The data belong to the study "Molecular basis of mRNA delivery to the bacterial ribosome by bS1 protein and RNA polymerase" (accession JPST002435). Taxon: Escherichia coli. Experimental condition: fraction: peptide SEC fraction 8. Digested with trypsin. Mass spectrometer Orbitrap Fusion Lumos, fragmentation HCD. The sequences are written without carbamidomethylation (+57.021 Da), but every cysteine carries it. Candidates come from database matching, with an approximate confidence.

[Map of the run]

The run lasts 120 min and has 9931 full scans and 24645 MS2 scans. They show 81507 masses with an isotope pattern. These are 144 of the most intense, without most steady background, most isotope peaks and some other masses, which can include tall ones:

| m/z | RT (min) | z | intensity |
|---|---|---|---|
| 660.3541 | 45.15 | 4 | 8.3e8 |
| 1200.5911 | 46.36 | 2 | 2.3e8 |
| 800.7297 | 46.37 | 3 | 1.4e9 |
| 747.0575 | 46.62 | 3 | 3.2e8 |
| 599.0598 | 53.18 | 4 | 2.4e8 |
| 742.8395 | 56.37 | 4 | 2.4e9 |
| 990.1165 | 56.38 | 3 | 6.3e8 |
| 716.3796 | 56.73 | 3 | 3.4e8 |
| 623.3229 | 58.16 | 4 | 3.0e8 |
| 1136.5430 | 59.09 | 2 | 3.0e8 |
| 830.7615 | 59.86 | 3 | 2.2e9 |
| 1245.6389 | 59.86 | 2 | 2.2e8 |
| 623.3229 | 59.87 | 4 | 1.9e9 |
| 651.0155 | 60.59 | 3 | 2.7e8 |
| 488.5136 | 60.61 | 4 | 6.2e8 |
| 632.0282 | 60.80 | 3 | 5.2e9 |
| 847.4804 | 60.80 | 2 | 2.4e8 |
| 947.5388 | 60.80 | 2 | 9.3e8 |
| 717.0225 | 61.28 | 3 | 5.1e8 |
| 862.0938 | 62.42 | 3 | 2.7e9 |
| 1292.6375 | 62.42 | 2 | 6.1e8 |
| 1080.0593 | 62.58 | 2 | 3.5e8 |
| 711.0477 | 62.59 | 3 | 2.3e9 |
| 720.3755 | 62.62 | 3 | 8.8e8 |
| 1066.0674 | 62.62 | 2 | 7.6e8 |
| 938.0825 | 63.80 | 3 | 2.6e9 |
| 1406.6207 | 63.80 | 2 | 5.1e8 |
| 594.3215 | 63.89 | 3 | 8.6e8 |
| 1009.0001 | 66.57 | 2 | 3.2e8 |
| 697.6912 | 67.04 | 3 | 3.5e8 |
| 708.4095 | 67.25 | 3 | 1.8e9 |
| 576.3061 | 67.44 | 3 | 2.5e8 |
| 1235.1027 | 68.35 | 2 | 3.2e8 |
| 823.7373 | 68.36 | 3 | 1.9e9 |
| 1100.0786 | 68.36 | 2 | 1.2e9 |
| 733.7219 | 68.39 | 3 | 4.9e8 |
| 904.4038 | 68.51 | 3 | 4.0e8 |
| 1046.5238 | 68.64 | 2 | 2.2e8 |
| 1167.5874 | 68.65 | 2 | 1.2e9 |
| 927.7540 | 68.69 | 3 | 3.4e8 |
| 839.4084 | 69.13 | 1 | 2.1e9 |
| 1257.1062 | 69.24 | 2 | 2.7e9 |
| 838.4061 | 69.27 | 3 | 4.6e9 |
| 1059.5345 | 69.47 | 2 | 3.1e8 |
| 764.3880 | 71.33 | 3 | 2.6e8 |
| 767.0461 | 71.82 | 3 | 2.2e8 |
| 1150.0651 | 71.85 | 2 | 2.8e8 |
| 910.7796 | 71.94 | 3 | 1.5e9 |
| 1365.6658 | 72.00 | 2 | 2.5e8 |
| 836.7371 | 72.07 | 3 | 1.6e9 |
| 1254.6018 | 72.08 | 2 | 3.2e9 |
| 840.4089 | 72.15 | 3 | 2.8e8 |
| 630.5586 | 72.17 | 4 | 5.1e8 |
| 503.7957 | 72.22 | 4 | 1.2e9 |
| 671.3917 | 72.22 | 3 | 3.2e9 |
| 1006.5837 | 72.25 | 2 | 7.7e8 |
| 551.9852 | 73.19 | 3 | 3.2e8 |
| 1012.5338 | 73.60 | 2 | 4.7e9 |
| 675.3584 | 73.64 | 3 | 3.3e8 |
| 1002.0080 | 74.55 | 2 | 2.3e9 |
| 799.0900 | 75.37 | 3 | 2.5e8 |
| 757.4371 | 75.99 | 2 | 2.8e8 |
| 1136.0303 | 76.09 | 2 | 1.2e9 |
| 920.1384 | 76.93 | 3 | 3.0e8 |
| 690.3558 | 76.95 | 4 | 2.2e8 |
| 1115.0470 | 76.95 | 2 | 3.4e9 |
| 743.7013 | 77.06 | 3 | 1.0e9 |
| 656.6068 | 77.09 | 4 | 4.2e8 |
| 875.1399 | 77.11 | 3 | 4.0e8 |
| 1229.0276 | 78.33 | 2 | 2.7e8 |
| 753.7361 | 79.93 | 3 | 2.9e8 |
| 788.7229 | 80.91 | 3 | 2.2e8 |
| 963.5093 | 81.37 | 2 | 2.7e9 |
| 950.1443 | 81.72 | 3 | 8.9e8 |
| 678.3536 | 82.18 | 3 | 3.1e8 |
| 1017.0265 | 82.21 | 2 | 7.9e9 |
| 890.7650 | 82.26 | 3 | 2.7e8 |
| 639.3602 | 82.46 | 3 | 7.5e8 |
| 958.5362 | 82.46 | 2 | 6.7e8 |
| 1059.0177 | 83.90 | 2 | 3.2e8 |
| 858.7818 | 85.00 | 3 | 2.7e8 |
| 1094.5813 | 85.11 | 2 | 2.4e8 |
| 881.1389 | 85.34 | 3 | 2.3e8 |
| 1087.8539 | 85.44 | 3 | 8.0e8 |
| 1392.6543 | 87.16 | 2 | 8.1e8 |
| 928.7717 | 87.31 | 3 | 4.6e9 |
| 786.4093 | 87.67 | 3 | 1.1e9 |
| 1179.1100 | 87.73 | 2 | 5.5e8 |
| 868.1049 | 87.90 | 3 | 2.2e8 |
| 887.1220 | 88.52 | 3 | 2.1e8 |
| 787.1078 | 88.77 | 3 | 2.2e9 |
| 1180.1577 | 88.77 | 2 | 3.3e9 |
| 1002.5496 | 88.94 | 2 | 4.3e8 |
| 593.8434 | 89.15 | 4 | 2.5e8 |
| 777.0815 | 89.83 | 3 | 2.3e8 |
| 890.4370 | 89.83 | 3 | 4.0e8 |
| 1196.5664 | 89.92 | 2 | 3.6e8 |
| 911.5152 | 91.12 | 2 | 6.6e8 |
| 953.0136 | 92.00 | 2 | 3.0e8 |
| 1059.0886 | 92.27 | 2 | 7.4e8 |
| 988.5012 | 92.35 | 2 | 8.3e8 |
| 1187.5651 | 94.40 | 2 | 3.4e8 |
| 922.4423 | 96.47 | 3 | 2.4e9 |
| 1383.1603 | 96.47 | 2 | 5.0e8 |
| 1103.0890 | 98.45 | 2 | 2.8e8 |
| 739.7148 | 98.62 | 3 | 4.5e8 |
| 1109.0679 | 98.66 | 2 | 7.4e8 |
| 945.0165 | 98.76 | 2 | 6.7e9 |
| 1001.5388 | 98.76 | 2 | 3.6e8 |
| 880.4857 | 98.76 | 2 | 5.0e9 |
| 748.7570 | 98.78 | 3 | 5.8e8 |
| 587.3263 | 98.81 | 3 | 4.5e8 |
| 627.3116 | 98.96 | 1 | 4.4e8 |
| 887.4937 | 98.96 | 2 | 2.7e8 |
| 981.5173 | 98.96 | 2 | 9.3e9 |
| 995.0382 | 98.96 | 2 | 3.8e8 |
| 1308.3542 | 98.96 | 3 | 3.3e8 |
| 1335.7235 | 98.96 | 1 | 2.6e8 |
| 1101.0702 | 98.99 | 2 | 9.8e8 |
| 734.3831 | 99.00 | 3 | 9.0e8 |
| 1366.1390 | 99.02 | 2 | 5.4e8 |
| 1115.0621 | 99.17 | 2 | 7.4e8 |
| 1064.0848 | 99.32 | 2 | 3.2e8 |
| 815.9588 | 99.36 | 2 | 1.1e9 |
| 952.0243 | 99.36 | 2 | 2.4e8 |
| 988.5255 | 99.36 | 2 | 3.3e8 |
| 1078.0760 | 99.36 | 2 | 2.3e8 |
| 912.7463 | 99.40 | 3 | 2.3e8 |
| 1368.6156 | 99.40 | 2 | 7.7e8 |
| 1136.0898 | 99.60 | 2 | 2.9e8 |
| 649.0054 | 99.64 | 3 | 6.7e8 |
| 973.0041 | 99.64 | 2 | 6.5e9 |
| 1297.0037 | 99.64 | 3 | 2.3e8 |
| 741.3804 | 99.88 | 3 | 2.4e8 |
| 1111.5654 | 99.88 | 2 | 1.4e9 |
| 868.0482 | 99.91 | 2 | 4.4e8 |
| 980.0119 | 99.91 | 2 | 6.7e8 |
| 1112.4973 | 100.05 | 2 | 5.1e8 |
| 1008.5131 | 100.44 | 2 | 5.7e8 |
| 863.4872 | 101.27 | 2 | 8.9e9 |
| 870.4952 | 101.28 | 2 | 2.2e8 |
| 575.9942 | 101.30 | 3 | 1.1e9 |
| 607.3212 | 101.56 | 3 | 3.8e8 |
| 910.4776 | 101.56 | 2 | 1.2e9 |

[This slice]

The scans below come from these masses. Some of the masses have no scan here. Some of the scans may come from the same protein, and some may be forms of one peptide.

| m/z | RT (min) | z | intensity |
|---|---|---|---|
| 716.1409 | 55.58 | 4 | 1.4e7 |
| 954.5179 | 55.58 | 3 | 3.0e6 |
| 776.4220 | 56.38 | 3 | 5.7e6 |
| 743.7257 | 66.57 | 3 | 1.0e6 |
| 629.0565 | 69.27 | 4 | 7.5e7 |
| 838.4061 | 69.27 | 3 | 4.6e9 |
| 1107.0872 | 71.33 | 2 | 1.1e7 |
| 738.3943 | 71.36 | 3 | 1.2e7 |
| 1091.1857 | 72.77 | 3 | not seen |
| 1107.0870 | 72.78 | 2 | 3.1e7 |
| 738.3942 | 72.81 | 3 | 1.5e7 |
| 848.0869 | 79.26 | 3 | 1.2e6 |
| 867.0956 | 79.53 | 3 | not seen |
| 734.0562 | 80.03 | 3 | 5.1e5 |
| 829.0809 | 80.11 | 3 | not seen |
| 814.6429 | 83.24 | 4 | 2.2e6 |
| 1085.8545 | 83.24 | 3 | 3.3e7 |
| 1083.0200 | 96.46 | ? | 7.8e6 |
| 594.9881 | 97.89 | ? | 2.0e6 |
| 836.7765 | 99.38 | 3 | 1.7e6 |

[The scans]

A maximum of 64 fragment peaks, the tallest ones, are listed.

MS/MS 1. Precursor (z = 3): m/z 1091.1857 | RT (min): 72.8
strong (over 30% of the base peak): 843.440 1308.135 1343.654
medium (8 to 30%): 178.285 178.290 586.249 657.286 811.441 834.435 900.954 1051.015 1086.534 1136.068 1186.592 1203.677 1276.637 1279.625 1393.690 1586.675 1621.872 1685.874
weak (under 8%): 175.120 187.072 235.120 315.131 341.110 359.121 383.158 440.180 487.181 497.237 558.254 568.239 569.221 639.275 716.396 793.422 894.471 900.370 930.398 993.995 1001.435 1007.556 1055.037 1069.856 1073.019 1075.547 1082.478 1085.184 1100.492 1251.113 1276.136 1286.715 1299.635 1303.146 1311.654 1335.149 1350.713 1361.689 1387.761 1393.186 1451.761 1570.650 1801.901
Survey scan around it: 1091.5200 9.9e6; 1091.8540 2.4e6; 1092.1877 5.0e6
Top hit: GDGEQVAGGETVANWDPHTM(+15.99)PVITEVSGFVR
How sure: very high
Source protein: DNA-directed RNA polymerase subunit beta' (rpoC, P0A8T8)
Assignments:
  175.120 y1+
  187.072 GE internal
  235.120 PH internal
  315.131 GEQ internal
  341.110 b4-H2O+
  359.121 b4+
  487.181 b5+
  558.254 a6+
  568.239 b6-H2O+
  569.221 b6-NH3+
  586.249 b6+
  639.275 b7-H2O+
  657.286 b7+
  793.422 y7+
  811.441 y15-CH4SO++
  834.435 y15-H2O++
  843.440 y15++
  894.471 y8+
  900.370 b10+
  900.954 y16++
  993.995 y17++
  1007.556 y9+
  1051.015 y18++
  1069.856 p-CH4SO+++
  1082.478 b12-H2O+
  1085.184 p-H2O+++
  1086.534 y19++
  1100.492 b12+
  1136.068 y20++
  1186.592 y21++
  1203.677 y11+
  1251.113 y22++
  1276.136 y24-CH4SO++
  1276.637 y24-CH4SO++ 13C
  1279.625 y23++
  1286.715 y12-CH4SO+
  1308.135 y24++
  1311.654 y25-CH4SO++
  1335.149 y25-NH3++
  1343.654 y25++
  1350.713 y12+
  1387.761 y13-CH4SO+
  1393.186 y26++
  1393.690 y26++ 13C
  1451.761 y13+
  1586.675 b16+
  1621.872 y15-CH4SO+
  1685.874 y15+

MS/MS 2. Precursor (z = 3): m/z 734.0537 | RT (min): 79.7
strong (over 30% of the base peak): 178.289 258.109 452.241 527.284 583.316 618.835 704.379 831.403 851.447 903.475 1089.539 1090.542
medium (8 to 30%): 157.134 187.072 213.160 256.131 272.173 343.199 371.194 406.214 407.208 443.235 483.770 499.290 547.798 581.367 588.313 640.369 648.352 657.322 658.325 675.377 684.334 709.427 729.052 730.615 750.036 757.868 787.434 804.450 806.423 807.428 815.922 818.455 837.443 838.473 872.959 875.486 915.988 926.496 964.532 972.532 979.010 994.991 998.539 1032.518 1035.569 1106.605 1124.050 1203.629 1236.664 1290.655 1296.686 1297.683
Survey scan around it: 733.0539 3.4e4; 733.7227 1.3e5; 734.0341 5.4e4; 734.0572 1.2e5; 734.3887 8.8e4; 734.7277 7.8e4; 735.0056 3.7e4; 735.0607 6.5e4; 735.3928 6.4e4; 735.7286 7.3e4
Top hit: GEAIGVIAAQSIGEPGTQLTMR at M+1
How sure: high
Source protein: DNA-directed RNA polymerase subunit beta' (rpoC, P0A8T8)
Assignments:
  187.072 b2+
  256.131 PGT internal
  258.109 b3+
  343.199 a4+
  371.194 b4+
  407.208 y3+
  443.235 y8-H2O++
  452.241 y8++
  499.290 a6+
  527.284 b6+
  640.369 b7+
  648.352 y5+
  806.423 y7+
  807.428 y7+ 13C
  903.475 y8+
  998.539 y20-NH3++
  1032.518 y9+
  1089.539 y10+
  1090.542 y10+ 13C
  1296.686 b14+
  1297.683 b14+ 13C

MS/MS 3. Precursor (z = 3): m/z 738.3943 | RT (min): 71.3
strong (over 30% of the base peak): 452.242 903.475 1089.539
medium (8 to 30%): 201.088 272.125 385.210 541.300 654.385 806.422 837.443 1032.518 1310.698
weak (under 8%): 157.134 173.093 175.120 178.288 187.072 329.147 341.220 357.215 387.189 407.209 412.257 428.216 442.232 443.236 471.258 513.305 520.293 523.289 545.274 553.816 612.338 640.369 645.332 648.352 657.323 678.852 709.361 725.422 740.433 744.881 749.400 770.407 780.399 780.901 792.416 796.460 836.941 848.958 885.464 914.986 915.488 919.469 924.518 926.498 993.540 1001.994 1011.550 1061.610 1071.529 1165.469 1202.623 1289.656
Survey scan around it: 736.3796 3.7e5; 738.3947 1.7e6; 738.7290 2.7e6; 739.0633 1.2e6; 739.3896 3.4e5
Top hit: GE(+14.02)AIGVIAAQSIGEPGTQLTMR
How sure: high
Source protein: DNA-directed RNA polymerase subunit beta' (rpoC, P0A8T8)
Assignments:
  173.093 a2+
  175.120 y1+
  187.072 GE internal
  201.088 b2+
  272.125 b3+
  341.220 AIGV internal
  357.215 a4+
  385.210 b4+
  387.189 SIGE internal
  407.209 y3+
  442.232 b5+
  443.236 y8-H2O++
  452.242 y8++
  513.305 a6+
  520.293 y4+
  523.289 b6-H2O+
  541.300 b6+
  545.274 y10++
  645.332 y12++
  648.352 y5+
  654.385 b7+
  709.361 y13++
  725.422 b8+
  744.881 y14++
  749.400 y6+
  780.399 y15++
  780.901 y15++ 13C
  796.460 b9+
  806.422 y7+
  836.941 y16++
  837.443 y16++ 13C
  885.464 y8-H2O+
  903.475 y8+
  914.986 y18++
  915.488 y18++ 13C
  924.518 b10+
  993.540 b11-H2O+
  1011.550 b11+
  1032.518 y9+
  1071.529 y10-H2O+
  1089.539 y10+
  1202.623 y11+
  1289.656 y12+
  1310.698 b14+

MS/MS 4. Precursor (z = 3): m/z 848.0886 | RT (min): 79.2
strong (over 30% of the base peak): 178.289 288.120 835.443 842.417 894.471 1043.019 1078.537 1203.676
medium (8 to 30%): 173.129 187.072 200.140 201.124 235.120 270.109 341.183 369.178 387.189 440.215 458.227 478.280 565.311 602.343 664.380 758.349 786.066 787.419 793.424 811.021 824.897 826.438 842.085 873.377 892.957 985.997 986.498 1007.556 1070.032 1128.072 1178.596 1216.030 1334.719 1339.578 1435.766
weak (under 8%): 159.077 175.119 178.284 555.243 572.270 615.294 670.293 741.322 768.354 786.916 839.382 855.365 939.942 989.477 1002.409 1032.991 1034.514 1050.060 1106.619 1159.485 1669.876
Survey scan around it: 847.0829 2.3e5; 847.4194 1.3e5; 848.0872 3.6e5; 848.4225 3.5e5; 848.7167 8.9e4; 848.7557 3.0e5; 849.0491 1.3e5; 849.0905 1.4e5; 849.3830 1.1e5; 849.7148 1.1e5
Compared with scan 1, this peptide measures about 729.29 Da lighter. Recurring here: that scan's y1+, y7+, y8+, y9+ and y11+.
Top hit: GETVANWDPHTMPVITEVSGFVR
How sure: very high
Source protein: DNA-directed RNA polymerase subunit beta' (rpoC, P0A8T8)
Assignments:
  159.077 a2+
  173.129 TV-CO internal
  175.119 y1+
  187.072 b2+
  201.124 TV internal
  235.120 PH internal
  270.109 b3-H2O+
  288.120 b3+
  369.178 b4-H2O+
  387.189 b4+
  440.215 b5-H2O+
  458.227 b5+
  478.280 y4+
  555.243 b6-NH3+
  565.311 y5+
  572.270 b6+
  602.343 y11++
  664.380 y6+
  670.293 b12++
  741.322 b7-NH3+
  758.349 b7+
  768.354 b14++
  786.066 y21+++
  786.916 y14++
  787.419 y14++ 13C
  793.424 y7+
  824.897 b15++
  826.438 y15-H2O++
  835.443 y15++
  842.085 p-H2O+++
  842.417 p-NH3+++
  855.365 b8-H2O+
  873.377 b8+
  892.957 y16++
  894.471 y8+
  939.942 b17++
  985.997 y17++
  986.498 y17++ 13C
  989.477 b18++
  1007.556 y9+
  1032.991 b19++
  1034.514 y18-NH3++
  1043.019 y18++
  1070.032 y19-NH3++
  1078.537 y19++
  1106.619 y10+
  1128.072 y20++
  1178.596 y21++
  1203.676 y11+
  1334.719 y12+
  1339.578 b12+
  1435.766 y13+
  1669.876 y15+

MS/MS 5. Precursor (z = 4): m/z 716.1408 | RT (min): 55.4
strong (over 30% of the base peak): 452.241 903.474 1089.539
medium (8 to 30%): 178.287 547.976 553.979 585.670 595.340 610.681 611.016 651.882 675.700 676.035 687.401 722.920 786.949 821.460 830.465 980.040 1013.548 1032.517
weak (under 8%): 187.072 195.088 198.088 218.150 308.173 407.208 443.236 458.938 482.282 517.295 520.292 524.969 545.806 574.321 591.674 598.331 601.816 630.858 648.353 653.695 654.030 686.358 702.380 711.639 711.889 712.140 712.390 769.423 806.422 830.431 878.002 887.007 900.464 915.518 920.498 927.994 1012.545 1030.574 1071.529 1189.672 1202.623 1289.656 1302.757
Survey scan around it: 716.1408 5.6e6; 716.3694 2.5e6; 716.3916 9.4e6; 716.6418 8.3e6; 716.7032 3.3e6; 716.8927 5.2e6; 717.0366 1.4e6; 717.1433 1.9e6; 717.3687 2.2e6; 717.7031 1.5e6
Compared with scan 3, this peptide measures about 648.37 Da heavier. Shared peaks include that scan's y5+, y7+, y8+, y8++, y9+, y10+, y11+ and y12+. Shifted by that mass: that scan's b3+ to 920.498 (b9+ here), b6+ to 1189.672 (b12+ here), b7+ to 1302.757 (b13+ here).
Top hit: GHIINKGEAIGVIAAQSIGEPGTQLTMR
How sure: very high
Source protein: DNA-directed RNA polymerase subunit beta' (rpoC, P0A8T8)
Assignments:
  187.072 GE internal
  195.088 b2+
  308.173 b3+
  407.208 y3+
  443.236 y8-H2O++
  452.241 y8++
  482.282 b15+++
  517.295 b10++
  520.292 y4+
  524.969 b16+++
  545.806 b11++
  553.979 b17+++
  591.674 b18+++
  595.340 b12++
  601.816 y11++
  610.681 b19+++
  611.016 b19+++ 13C
  648.353 y5+
  651.882 b13++
  653.695 b20+++
  654.030 b20+++ 13C
  687.401 b14++
  711.639 p-H2O++++
  711.889 p-NH3++++
  712.140 p-NH3++++ 13C
  712.390 p-NH3++++ 13C2
  722.920 b15++
  786.949 b16++
  806.422 y7+
  821.460 b17-H2O++
  830.465 b17++
  878.002 b18-H2O++
  887.007 b18++
  903.474 y8+
  915.518 b19++
  920.498 b9+
  980.040 b20++
  1032.517 y9+
  1071.529 y10-H2O+
  1089.539 y10+
  1189.672 b12+
  1202.623 y11+
  1289.656 y12+
  1302.757 b13+

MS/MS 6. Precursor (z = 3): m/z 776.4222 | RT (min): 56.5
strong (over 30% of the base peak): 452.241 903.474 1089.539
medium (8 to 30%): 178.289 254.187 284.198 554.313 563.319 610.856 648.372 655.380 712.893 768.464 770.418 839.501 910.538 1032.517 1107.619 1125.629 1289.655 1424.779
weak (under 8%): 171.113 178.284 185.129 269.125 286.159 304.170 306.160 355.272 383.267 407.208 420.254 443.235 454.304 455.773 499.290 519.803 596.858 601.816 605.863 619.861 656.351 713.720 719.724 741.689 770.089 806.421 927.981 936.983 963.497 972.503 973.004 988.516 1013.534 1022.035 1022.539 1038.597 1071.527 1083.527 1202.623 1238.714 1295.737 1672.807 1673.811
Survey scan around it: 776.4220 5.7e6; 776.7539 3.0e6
Relative to scan 5, the neutral mass is about 534.29 Da lighter. Recurring here: that scan's y7+, y8+, y8++, y9+, y10+, y11+, y11++ and y12+. Shifted by that mass, divided by the ion's charge: that scan's b12+ to 655.380 (b7+ here), b13+ to 768.464 (b8+ here), b14++ to 420.254 (b9++ here), b15++ to 455.773 (b10++ here), b16++ to 519.803 (b11++ here).
Top hit: KGEAIGVIAAQSIGEPGTQLTMR
How sure: very high
Source protein: DNA-directed RNA polymerase subunit beta' (rpoC, P0A8T8)
Assignments:
  171.113 IG internal
  185.129 AI internal
  284.198 VIA internal
  306.160 y2+
  383.267 IGVI internal
  407.208 y3+
  420.254 b9++
  443.235 y8-H2O++
  452.241 y8++
  455.773 b10++
  499.290 b5+
  519.803 b11++
  554.313 b12-H2O++
  563.319 b12++
  601.816 y11++
  610.856 b13-H2O++
  619.861 b13++
  648.372 b14++
  655.380 b7+
  712.893 b15++
  768.464 b8+
  770.418 p-H2O+++
  806.421 y7+
  839.501 b9+
  903.474 y8+
  910.538 b10+
  1032.517 y9+
  1038.597 b11+
  1071.527 y10-H2O+
  1089.539 y10+
  1107.619 b12-H2O+
  1125.629 b12+
  1202.623 y11+
  1238.714 b13+
  1289.655 y12+
  1295.737 b14+
  1424.779 b15+

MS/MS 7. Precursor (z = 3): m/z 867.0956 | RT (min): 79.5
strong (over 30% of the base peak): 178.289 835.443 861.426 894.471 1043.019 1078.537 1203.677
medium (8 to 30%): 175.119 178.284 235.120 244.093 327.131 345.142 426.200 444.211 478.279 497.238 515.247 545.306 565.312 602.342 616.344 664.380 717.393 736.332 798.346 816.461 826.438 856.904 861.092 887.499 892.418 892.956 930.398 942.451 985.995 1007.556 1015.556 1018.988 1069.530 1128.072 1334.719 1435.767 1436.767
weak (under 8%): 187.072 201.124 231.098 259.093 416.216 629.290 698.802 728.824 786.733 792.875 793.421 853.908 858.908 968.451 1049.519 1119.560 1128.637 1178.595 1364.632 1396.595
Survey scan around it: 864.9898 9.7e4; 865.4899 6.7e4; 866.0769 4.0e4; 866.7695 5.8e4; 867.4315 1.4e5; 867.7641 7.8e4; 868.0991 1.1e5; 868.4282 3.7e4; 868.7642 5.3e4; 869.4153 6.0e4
Against scan 4, the neutral mass is about 57.02 Da heavier. The peaks in common include that scan's y13+, y15++, y16++, y17++, y18++, y19++, y20++ and y21++. Moved by the same mass: that scan's b2+ to 244.093 (b3+ here), b3+ to 345.142 (b4+ here), b4+ to 444.211 (b5+ here), b5+ to 515.247 (b6+ here), b6+ to 629.290 (b7+ here).
Top hit: GGETVANWDPHTMPVITEVSGFVR
How sure: very high
Source protein: DNA-directed RNA polymerase subunit beta' (rpoC, P0A8T8)
Assignments:
  175.119 y1+
  187.072 GE internal
  201.124 TV internal
  231.098 ET internal
  235.120 PH internal
  244.093 b3+
  327.131 b4-H2O+
  345.142 b4+
  416.216 a5+
  426.200 b5-H2O+
  444.211 b5+
  478.279 y4+
  497.238 b6-H2O+
  515.247 b6+
  545.306 y10-NH3++
  565.312 y5+
  602.342 y11++
  629.290 b7+
  664.380 y6+
  698.802 b13++
  793.421 y7+
  798.346 b8-NH3+
  826.438 y15-H2O++
  835.443 y15++
  861.092 p-H2O+++
  861.426 p-NH3+++
  892.956 y16++
  894.471 y8+
  930.398 b9+
  968.451 b18++
  985.995 y17++
  1007.556 y9+
  1043.019 y18++
  1069.530 y19-H2O++
  1078.537 y19++
  1119.560 y20-NH3++
  1128.072 y20++
  1178.595 y21++
  1203.677 y11+
  1334.719 y12+
  1396.595 b13+
  1435.767 y13+
  1436.767 y13+ 13C

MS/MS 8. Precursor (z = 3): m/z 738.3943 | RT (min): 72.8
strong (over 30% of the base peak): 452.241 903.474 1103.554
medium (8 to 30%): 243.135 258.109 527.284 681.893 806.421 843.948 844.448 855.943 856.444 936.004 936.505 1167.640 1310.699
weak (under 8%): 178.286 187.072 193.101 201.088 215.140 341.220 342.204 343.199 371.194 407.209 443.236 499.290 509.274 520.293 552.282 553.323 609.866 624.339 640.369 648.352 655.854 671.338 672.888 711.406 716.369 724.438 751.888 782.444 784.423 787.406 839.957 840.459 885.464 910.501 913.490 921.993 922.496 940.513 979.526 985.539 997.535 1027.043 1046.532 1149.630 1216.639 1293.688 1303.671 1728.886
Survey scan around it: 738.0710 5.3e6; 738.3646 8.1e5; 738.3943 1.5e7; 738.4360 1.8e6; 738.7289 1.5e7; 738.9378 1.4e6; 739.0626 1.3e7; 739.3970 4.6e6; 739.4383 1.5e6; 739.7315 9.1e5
Same precursor as scan 3, but 2 min later. A modification may sit on another residue here, which would move the fragments between the two sites. The peaks in common include scan 3's b14+, y3+, y4+, y5+, y7+, y8+ and y8++.
Top hit: GEAIGVIAAQSIGE(+14.02)PGTQLTMR
How sure: high
Source protein: DNA-directed RNA polymerase subunit beta' (rpoC, P0A8T8)
Assignments:
  187.072 b2+
  201.088 EA internal
  215.140 LT internal
  258.109 b3+
  341.220 AIGV internal
  343.199 a4+
  371.194 b4+
  407.209 y3+
  443.236 y8-H2O++
  452.241 y8++
  499.290 a6+
  509.274 b6-H2O+
  520.293 y4+
  527.284 b6+
  552.282 y10++
  640.369 b7+
  648.352 y5+
  711.406 b8+
  716.369 y13++
  751.888 y14++
  782.444 b9+
  787.406 y15++
  806.421 y7+
  843.948 y16++
  844.448 y16++ 13C
  885.464 y8-H2O+
  903.474 y8+
  910.501 b10+
  921.993 y18++
  922.496 y18++ 13C
  979.526 b11-H2O+
  997.535 b11+
  1046.532 y9+
  1103.554 y10+
  1149.630 b13-H2O+
  1167.640 b13+
  1216.639 y11+
  1303.671 y12+
  1310.699 b14+

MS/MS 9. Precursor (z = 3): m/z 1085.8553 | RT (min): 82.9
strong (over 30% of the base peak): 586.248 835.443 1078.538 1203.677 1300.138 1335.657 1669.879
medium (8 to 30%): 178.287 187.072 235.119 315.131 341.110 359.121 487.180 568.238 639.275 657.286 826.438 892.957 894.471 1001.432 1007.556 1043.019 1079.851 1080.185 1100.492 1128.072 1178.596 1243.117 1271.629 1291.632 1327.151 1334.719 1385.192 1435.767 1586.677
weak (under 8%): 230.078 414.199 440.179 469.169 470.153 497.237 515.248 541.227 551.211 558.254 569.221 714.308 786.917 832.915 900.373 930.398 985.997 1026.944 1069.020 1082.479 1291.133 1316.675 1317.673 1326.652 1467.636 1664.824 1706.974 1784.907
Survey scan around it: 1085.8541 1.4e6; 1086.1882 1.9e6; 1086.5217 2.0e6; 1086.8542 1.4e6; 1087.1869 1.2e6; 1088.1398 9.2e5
Compared with scan 1, the neutral mass is about 15.99 Da lighter. The peaks in common include that scan's b6+, b7+, b10+, b12+, b16+, y8+, y9+ and y11+. Moved by the same mass, divided by the ion's charge: that scan's y12+ to 1334.719, y13+ to 1435.767, y15+ to 1669.879, y15++ to 835.443, y16++ to 892.957.
Top hit: GDGEQVAGGETVANWDPHTMPVITEVSGFVR
How sure: very high
Source protein: DNA-directed RNA polymerase subunit beta' (rpoC, P0A8T8)
Assignments:
  187.072 GE internal
  230.078 b3+
  235.119 PH internal
  315.131 GEQ internal
  341.110 b4-H2O+
  359.121 b4+
  414.199 GEQV internal
  469.169 b5-H2O+
  470.153 b5-NH3+
  487.180 b5+
  558.254 a6+
  568.238 b6-H2O+
  569.221 b6-NH3+
  586.248 b6+
  639.275 b7-H2O+
  657.286 b7+
  714.308 b8+
  786.917 y14++
  826.438 y15-H2O++
  835.443 y15++
  892.957 y16++
  894.471 y8+
  900.373 b10+
  985.997 y17++
  1007.556 y9+
  1026.944 b20++
  1043.019 y18++
  1078.538 y19++
  1079.851 p-H2O+++
  1080.185 p-NH3+++
  1082.479 b12-H2O+
  1100.492 b12+
  1128.072 y20++
  1178.596 y21++
  1203.677 y11+
  1243.117 y22++
  1271.629 y23++
  1291.133 y24-H2O++
  1291.632 y24-NH3++
  1300.138 y24++
  1326.652 y25-H2O++
  1327.151 y25-NH3++
  1334.719 y12+
  1335.657 y25++
  1385.192 y26++
  1435.767 y13+
  1586.677 b16+
  1669.879 y15+
  1784.907 y16+

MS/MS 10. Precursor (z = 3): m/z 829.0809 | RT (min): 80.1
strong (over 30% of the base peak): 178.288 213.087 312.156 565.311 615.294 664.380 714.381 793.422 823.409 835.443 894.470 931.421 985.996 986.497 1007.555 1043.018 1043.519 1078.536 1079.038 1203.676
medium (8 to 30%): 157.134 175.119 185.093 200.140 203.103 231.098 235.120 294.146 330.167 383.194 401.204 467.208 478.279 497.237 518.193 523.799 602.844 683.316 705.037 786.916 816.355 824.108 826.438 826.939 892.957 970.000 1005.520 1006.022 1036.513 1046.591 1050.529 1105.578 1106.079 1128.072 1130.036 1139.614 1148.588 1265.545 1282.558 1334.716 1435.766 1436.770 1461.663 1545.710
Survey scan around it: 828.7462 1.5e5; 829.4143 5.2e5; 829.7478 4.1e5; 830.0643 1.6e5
Against scan 4, this peptide measures about 57.02 Da lighter. Shared peaks include scan 4's y13+, y14++, y15++, y16++, y17++, y18++, y19++ and y20++. Moved by the same mass: that scan's b3+ to 231.098 (b2+ here), b4+ to 330.167 (b3+ here), b5+ to 401.204 (b4+ here), b8+ to 816.355 (b7+ here), b12+ to 1282.558 (b11+ here).
Top hit: ETVANWDPHTMPVITEVSGFVR
How sure: very high
Source protein: DNA-directed RNA polymerase subunit beta' (rpoC, P0A8T8)
Assignments:
  175.119 y1+
  203.103 a2+
  213.087 b2-H2O+
  231.098 b2+
  235.120 PH internal
  312.156 b3-H2O+
  330.167 b3+
  383.194 b4-H2O+
  401.204 b4+
  467.208 PHTM internal
  478.279 y4+
  497.237 b5-H2O+
  565.311 y5+
  664.380 y6+
  683.316 b6-H2O+
  786.916 y14++
  793.422 y7+
  816.355 b7+
  823.409 p-NH3+++
  826.438 y15-H2O++
  826.939 y15-H2O++ 13C
  835.443 y15++
  892.957 y16++
  894.470 y8+
  985.996 y17++
  986.497 y17++ 13C
  1007.555 y9+
  1043.018 y18++
  1043.519 y18++ 13C
  1078.536 y19++
  1079.038 y19++ 13C
  1128.072 y20++
  1203.676 y11+
  1282.558 b11+
  1334.716 y12+
  1435.766 y13+
  1436.770 y13+ 13C
  1461.663 b13-NH3+

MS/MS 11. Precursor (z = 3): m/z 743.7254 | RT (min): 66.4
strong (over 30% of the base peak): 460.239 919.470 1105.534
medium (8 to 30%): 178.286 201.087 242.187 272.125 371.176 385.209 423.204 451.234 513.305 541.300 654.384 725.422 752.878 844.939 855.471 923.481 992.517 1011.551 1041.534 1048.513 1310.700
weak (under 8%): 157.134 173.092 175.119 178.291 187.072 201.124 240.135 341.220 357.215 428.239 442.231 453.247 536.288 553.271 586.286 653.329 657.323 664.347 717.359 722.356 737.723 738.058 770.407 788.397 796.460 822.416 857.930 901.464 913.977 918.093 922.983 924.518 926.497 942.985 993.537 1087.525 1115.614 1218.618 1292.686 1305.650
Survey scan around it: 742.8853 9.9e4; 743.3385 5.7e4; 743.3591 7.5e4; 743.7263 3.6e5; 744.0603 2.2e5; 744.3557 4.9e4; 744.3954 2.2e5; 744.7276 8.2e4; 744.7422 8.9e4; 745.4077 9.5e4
Compared with scan 3, this peptide measures about 15.99 Da heavier. Shared peaks include that scan's b6+, b7+, b8+, b9+, b10+, b11+, b14+ and y1+. Moved by the same mass: that scan's y3+ to 423.204, y4+ to 536.288, y5+ to 664.347, y7+ to 822.416, y8+ to 919.470.
Top hit: GE(+14.02)AIGVIAAQSIGEPGTQLTM(+15.99)R
How sure: high
Source protein: DNA-directed RNA polymerase subunit beta' (rpoC, P0A8T8)
Assignments:
  173.092 a2+
  175.119 y1+
  187.072 GE internal
  201.087 b2+
  201.124 SI internal
  272.125 b3+
  341.220 AIGV internal
  357.215 a4+
  385.209 b4+
  423.204 y3+
  428.239 y8-CH4SO++
  442.231 b5+
  451.234 y8-H2O++
  460.239 y8++
  513.305 a6+
  536.288 y4+
  541.300 b6+
  553.271 y10++
  653.329 y12++
  654.384 b7+
  664.347 y5+
  717.359 y13++
  725.422 b8+
  737.723 p-H2O+++
  738.058 p-H2O+++ 13C
  752.878 y14++
  788.397 y15++
  796.460 b9+
  822.416 y7+
  844.939 y16++
  855.471 y8-CH4SO+
  901.464 y8-H2O+
  913.977 y18-H2O++
  919.470 y8+
  922.983 y18++
  923.481 y18++ 13C
  924.518 b10+
  993.537 b11-H2O+
  1011.551 b11+
  1041.534 y10-CH4SO+
  1048.513 y9+
  1087.525 y10-H2O+
  1105.534 y10+
  1218.618 y11+
  1292.686 b14-H2O+
  1305.650 y12+
  1310.700 b14+

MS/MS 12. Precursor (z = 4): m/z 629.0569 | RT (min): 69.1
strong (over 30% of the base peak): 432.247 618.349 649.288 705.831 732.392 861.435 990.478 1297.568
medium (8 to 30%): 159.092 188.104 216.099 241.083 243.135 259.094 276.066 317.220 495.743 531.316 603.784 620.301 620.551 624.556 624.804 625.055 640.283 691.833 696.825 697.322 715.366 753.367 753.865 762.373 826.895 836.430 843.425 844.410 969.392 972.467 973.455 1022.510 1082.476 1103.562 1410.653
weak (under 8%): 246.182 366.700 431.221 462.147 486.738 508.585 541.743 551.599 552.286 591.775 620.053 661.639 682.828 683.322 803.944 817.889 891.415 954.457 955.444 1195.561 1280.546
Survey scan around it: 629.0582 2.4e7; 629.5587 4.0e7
Top hit: NTLLHEQWCDLLEENSVDAVK
How sure: very high
Source protein: DNA-directed RNA polymerase subunit beta' (rpoC, P0A8T8)
Assignments:
  159.092 imm W
  188.104 a2+
  216.099 b2+
  241.083 EE-H2O internal
  243.135 LE internal
  246.182 y2+
  259.094 EE internal
  276.066 CD internal
  317.220 y3+
  366.700 y7++
  431.221 y8++
  432.247 y4+
  462.147 WCD internal
  486.738 y9-H2O++
  495.743 y9++
  531.316 y5+
  552.286 y10++
  591.775 b9++
  618.349 y6+
  624.556 p-H2O++++
  624.804 p-NH3++++
  625.055 p-NH3++++ 13C
  640.283 b10-H2O++
  649.288 b10++
  696.825 b11-H2O++
  697.322 b11-NH3++
  705.831 b11++
  715.366 y7-NH3+
  732.392 y7+
  753.367 b12-H2O++
  753.865 b12-NH3++
  762.373 b12++
  817.889 b13-H2O++
  826.895 b13++
  836.430 b7+
  843.425 y8-H2O+
  844.410 y8-NH3+
  861.435 y8+
  891.415 b14++
  972.467 y9-H2O+
  973.455 y9-NH3+
  990.478 y9+
  1022.510 b8+
  1103.562 y10+
  1280.546 b10-NH3+
  1297.568 b10+
  1410.653 b11+

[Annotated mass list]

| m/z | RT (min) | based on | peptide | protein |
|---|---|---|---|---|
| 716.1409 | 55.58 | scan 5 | GHIINKGEAIGVIAAQSIGEPGTQLTMR | rpoC |
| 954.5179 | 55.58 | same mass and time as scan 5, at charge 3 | GHIINKGEAIGVIAAQSIGEPGTQLTMR | rpoC |
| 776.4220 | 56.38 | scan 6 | KGEAIGVIAAQSIGEPGTQLTMR | rpoC |
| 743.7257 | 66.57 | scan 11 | GE(+14.02)AIGVIAAQSIGEPGTQLTM(+15.99)R | rpoC |
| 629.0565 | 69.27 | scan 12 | NTLLHEQWCDLLEENSVDAVK | rpoC |
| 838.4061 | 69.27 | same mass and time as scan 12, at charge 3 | NTLLHEQWCDLLEENSVDAVK | rpoC |
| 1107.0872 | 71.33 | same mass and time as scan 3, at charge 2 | GE(+14.02)AIGVIAAQSIGEPGTQLTMR | rpoC |
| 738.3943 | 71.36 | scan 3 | GE(+14.02)AIGVIAAQSIGEPGTQLTMR | rpoC |
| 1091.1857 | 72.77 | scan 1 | GDGEQVAGGETVANWDPHTM(+15.99)PVITEVSGFVR | rpoC |
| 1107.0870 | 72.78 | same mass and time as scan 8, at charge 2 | GEAIGVIAAQSIGE(+14.02)PGTQLTMR | rpoC |
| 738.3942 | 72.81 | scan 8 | GEAIGVIAAQSIGE(+14.02)PGTQLTMR | rpoC |
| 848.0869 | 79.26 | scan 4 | GETVANWDPHTMPVITEVSGFVR | rpoC |
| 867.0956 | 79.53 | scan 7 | GGETVANWDPHTMPVITEVSGFVR | rpoC |
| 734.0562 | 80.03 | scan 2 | GEAIGVIAAQSIGEPGTQLTMR at M+1 | rpoC |
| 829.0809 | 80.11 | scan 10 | ETVANWDPHTMPVITEVSGFVR | rpoC |
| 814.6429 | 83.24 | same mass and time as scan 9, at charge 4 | GDGEQVAGGETVANWDPHTMPVITEVSGFVR | rpoC |
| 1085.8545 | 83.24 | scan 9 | GDGEQVAGGETVANWDPHTMPVITEVSGFVR | rpoC |
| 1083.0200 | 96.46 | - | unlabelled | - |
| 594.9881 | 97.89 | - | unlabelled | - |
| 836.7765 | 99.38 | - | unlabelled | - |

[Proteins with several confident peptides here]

- Scans 1, 2, 3, 4, 5, 6, 7, 8, 9, 10, 11 and 12: 8 peptides of DNA-directed RNA polymerase subunit beta' (rpoC, P0A8T8). These scans cover residues 861-881, 906-933 and 1006-1036 of its 1407 residues.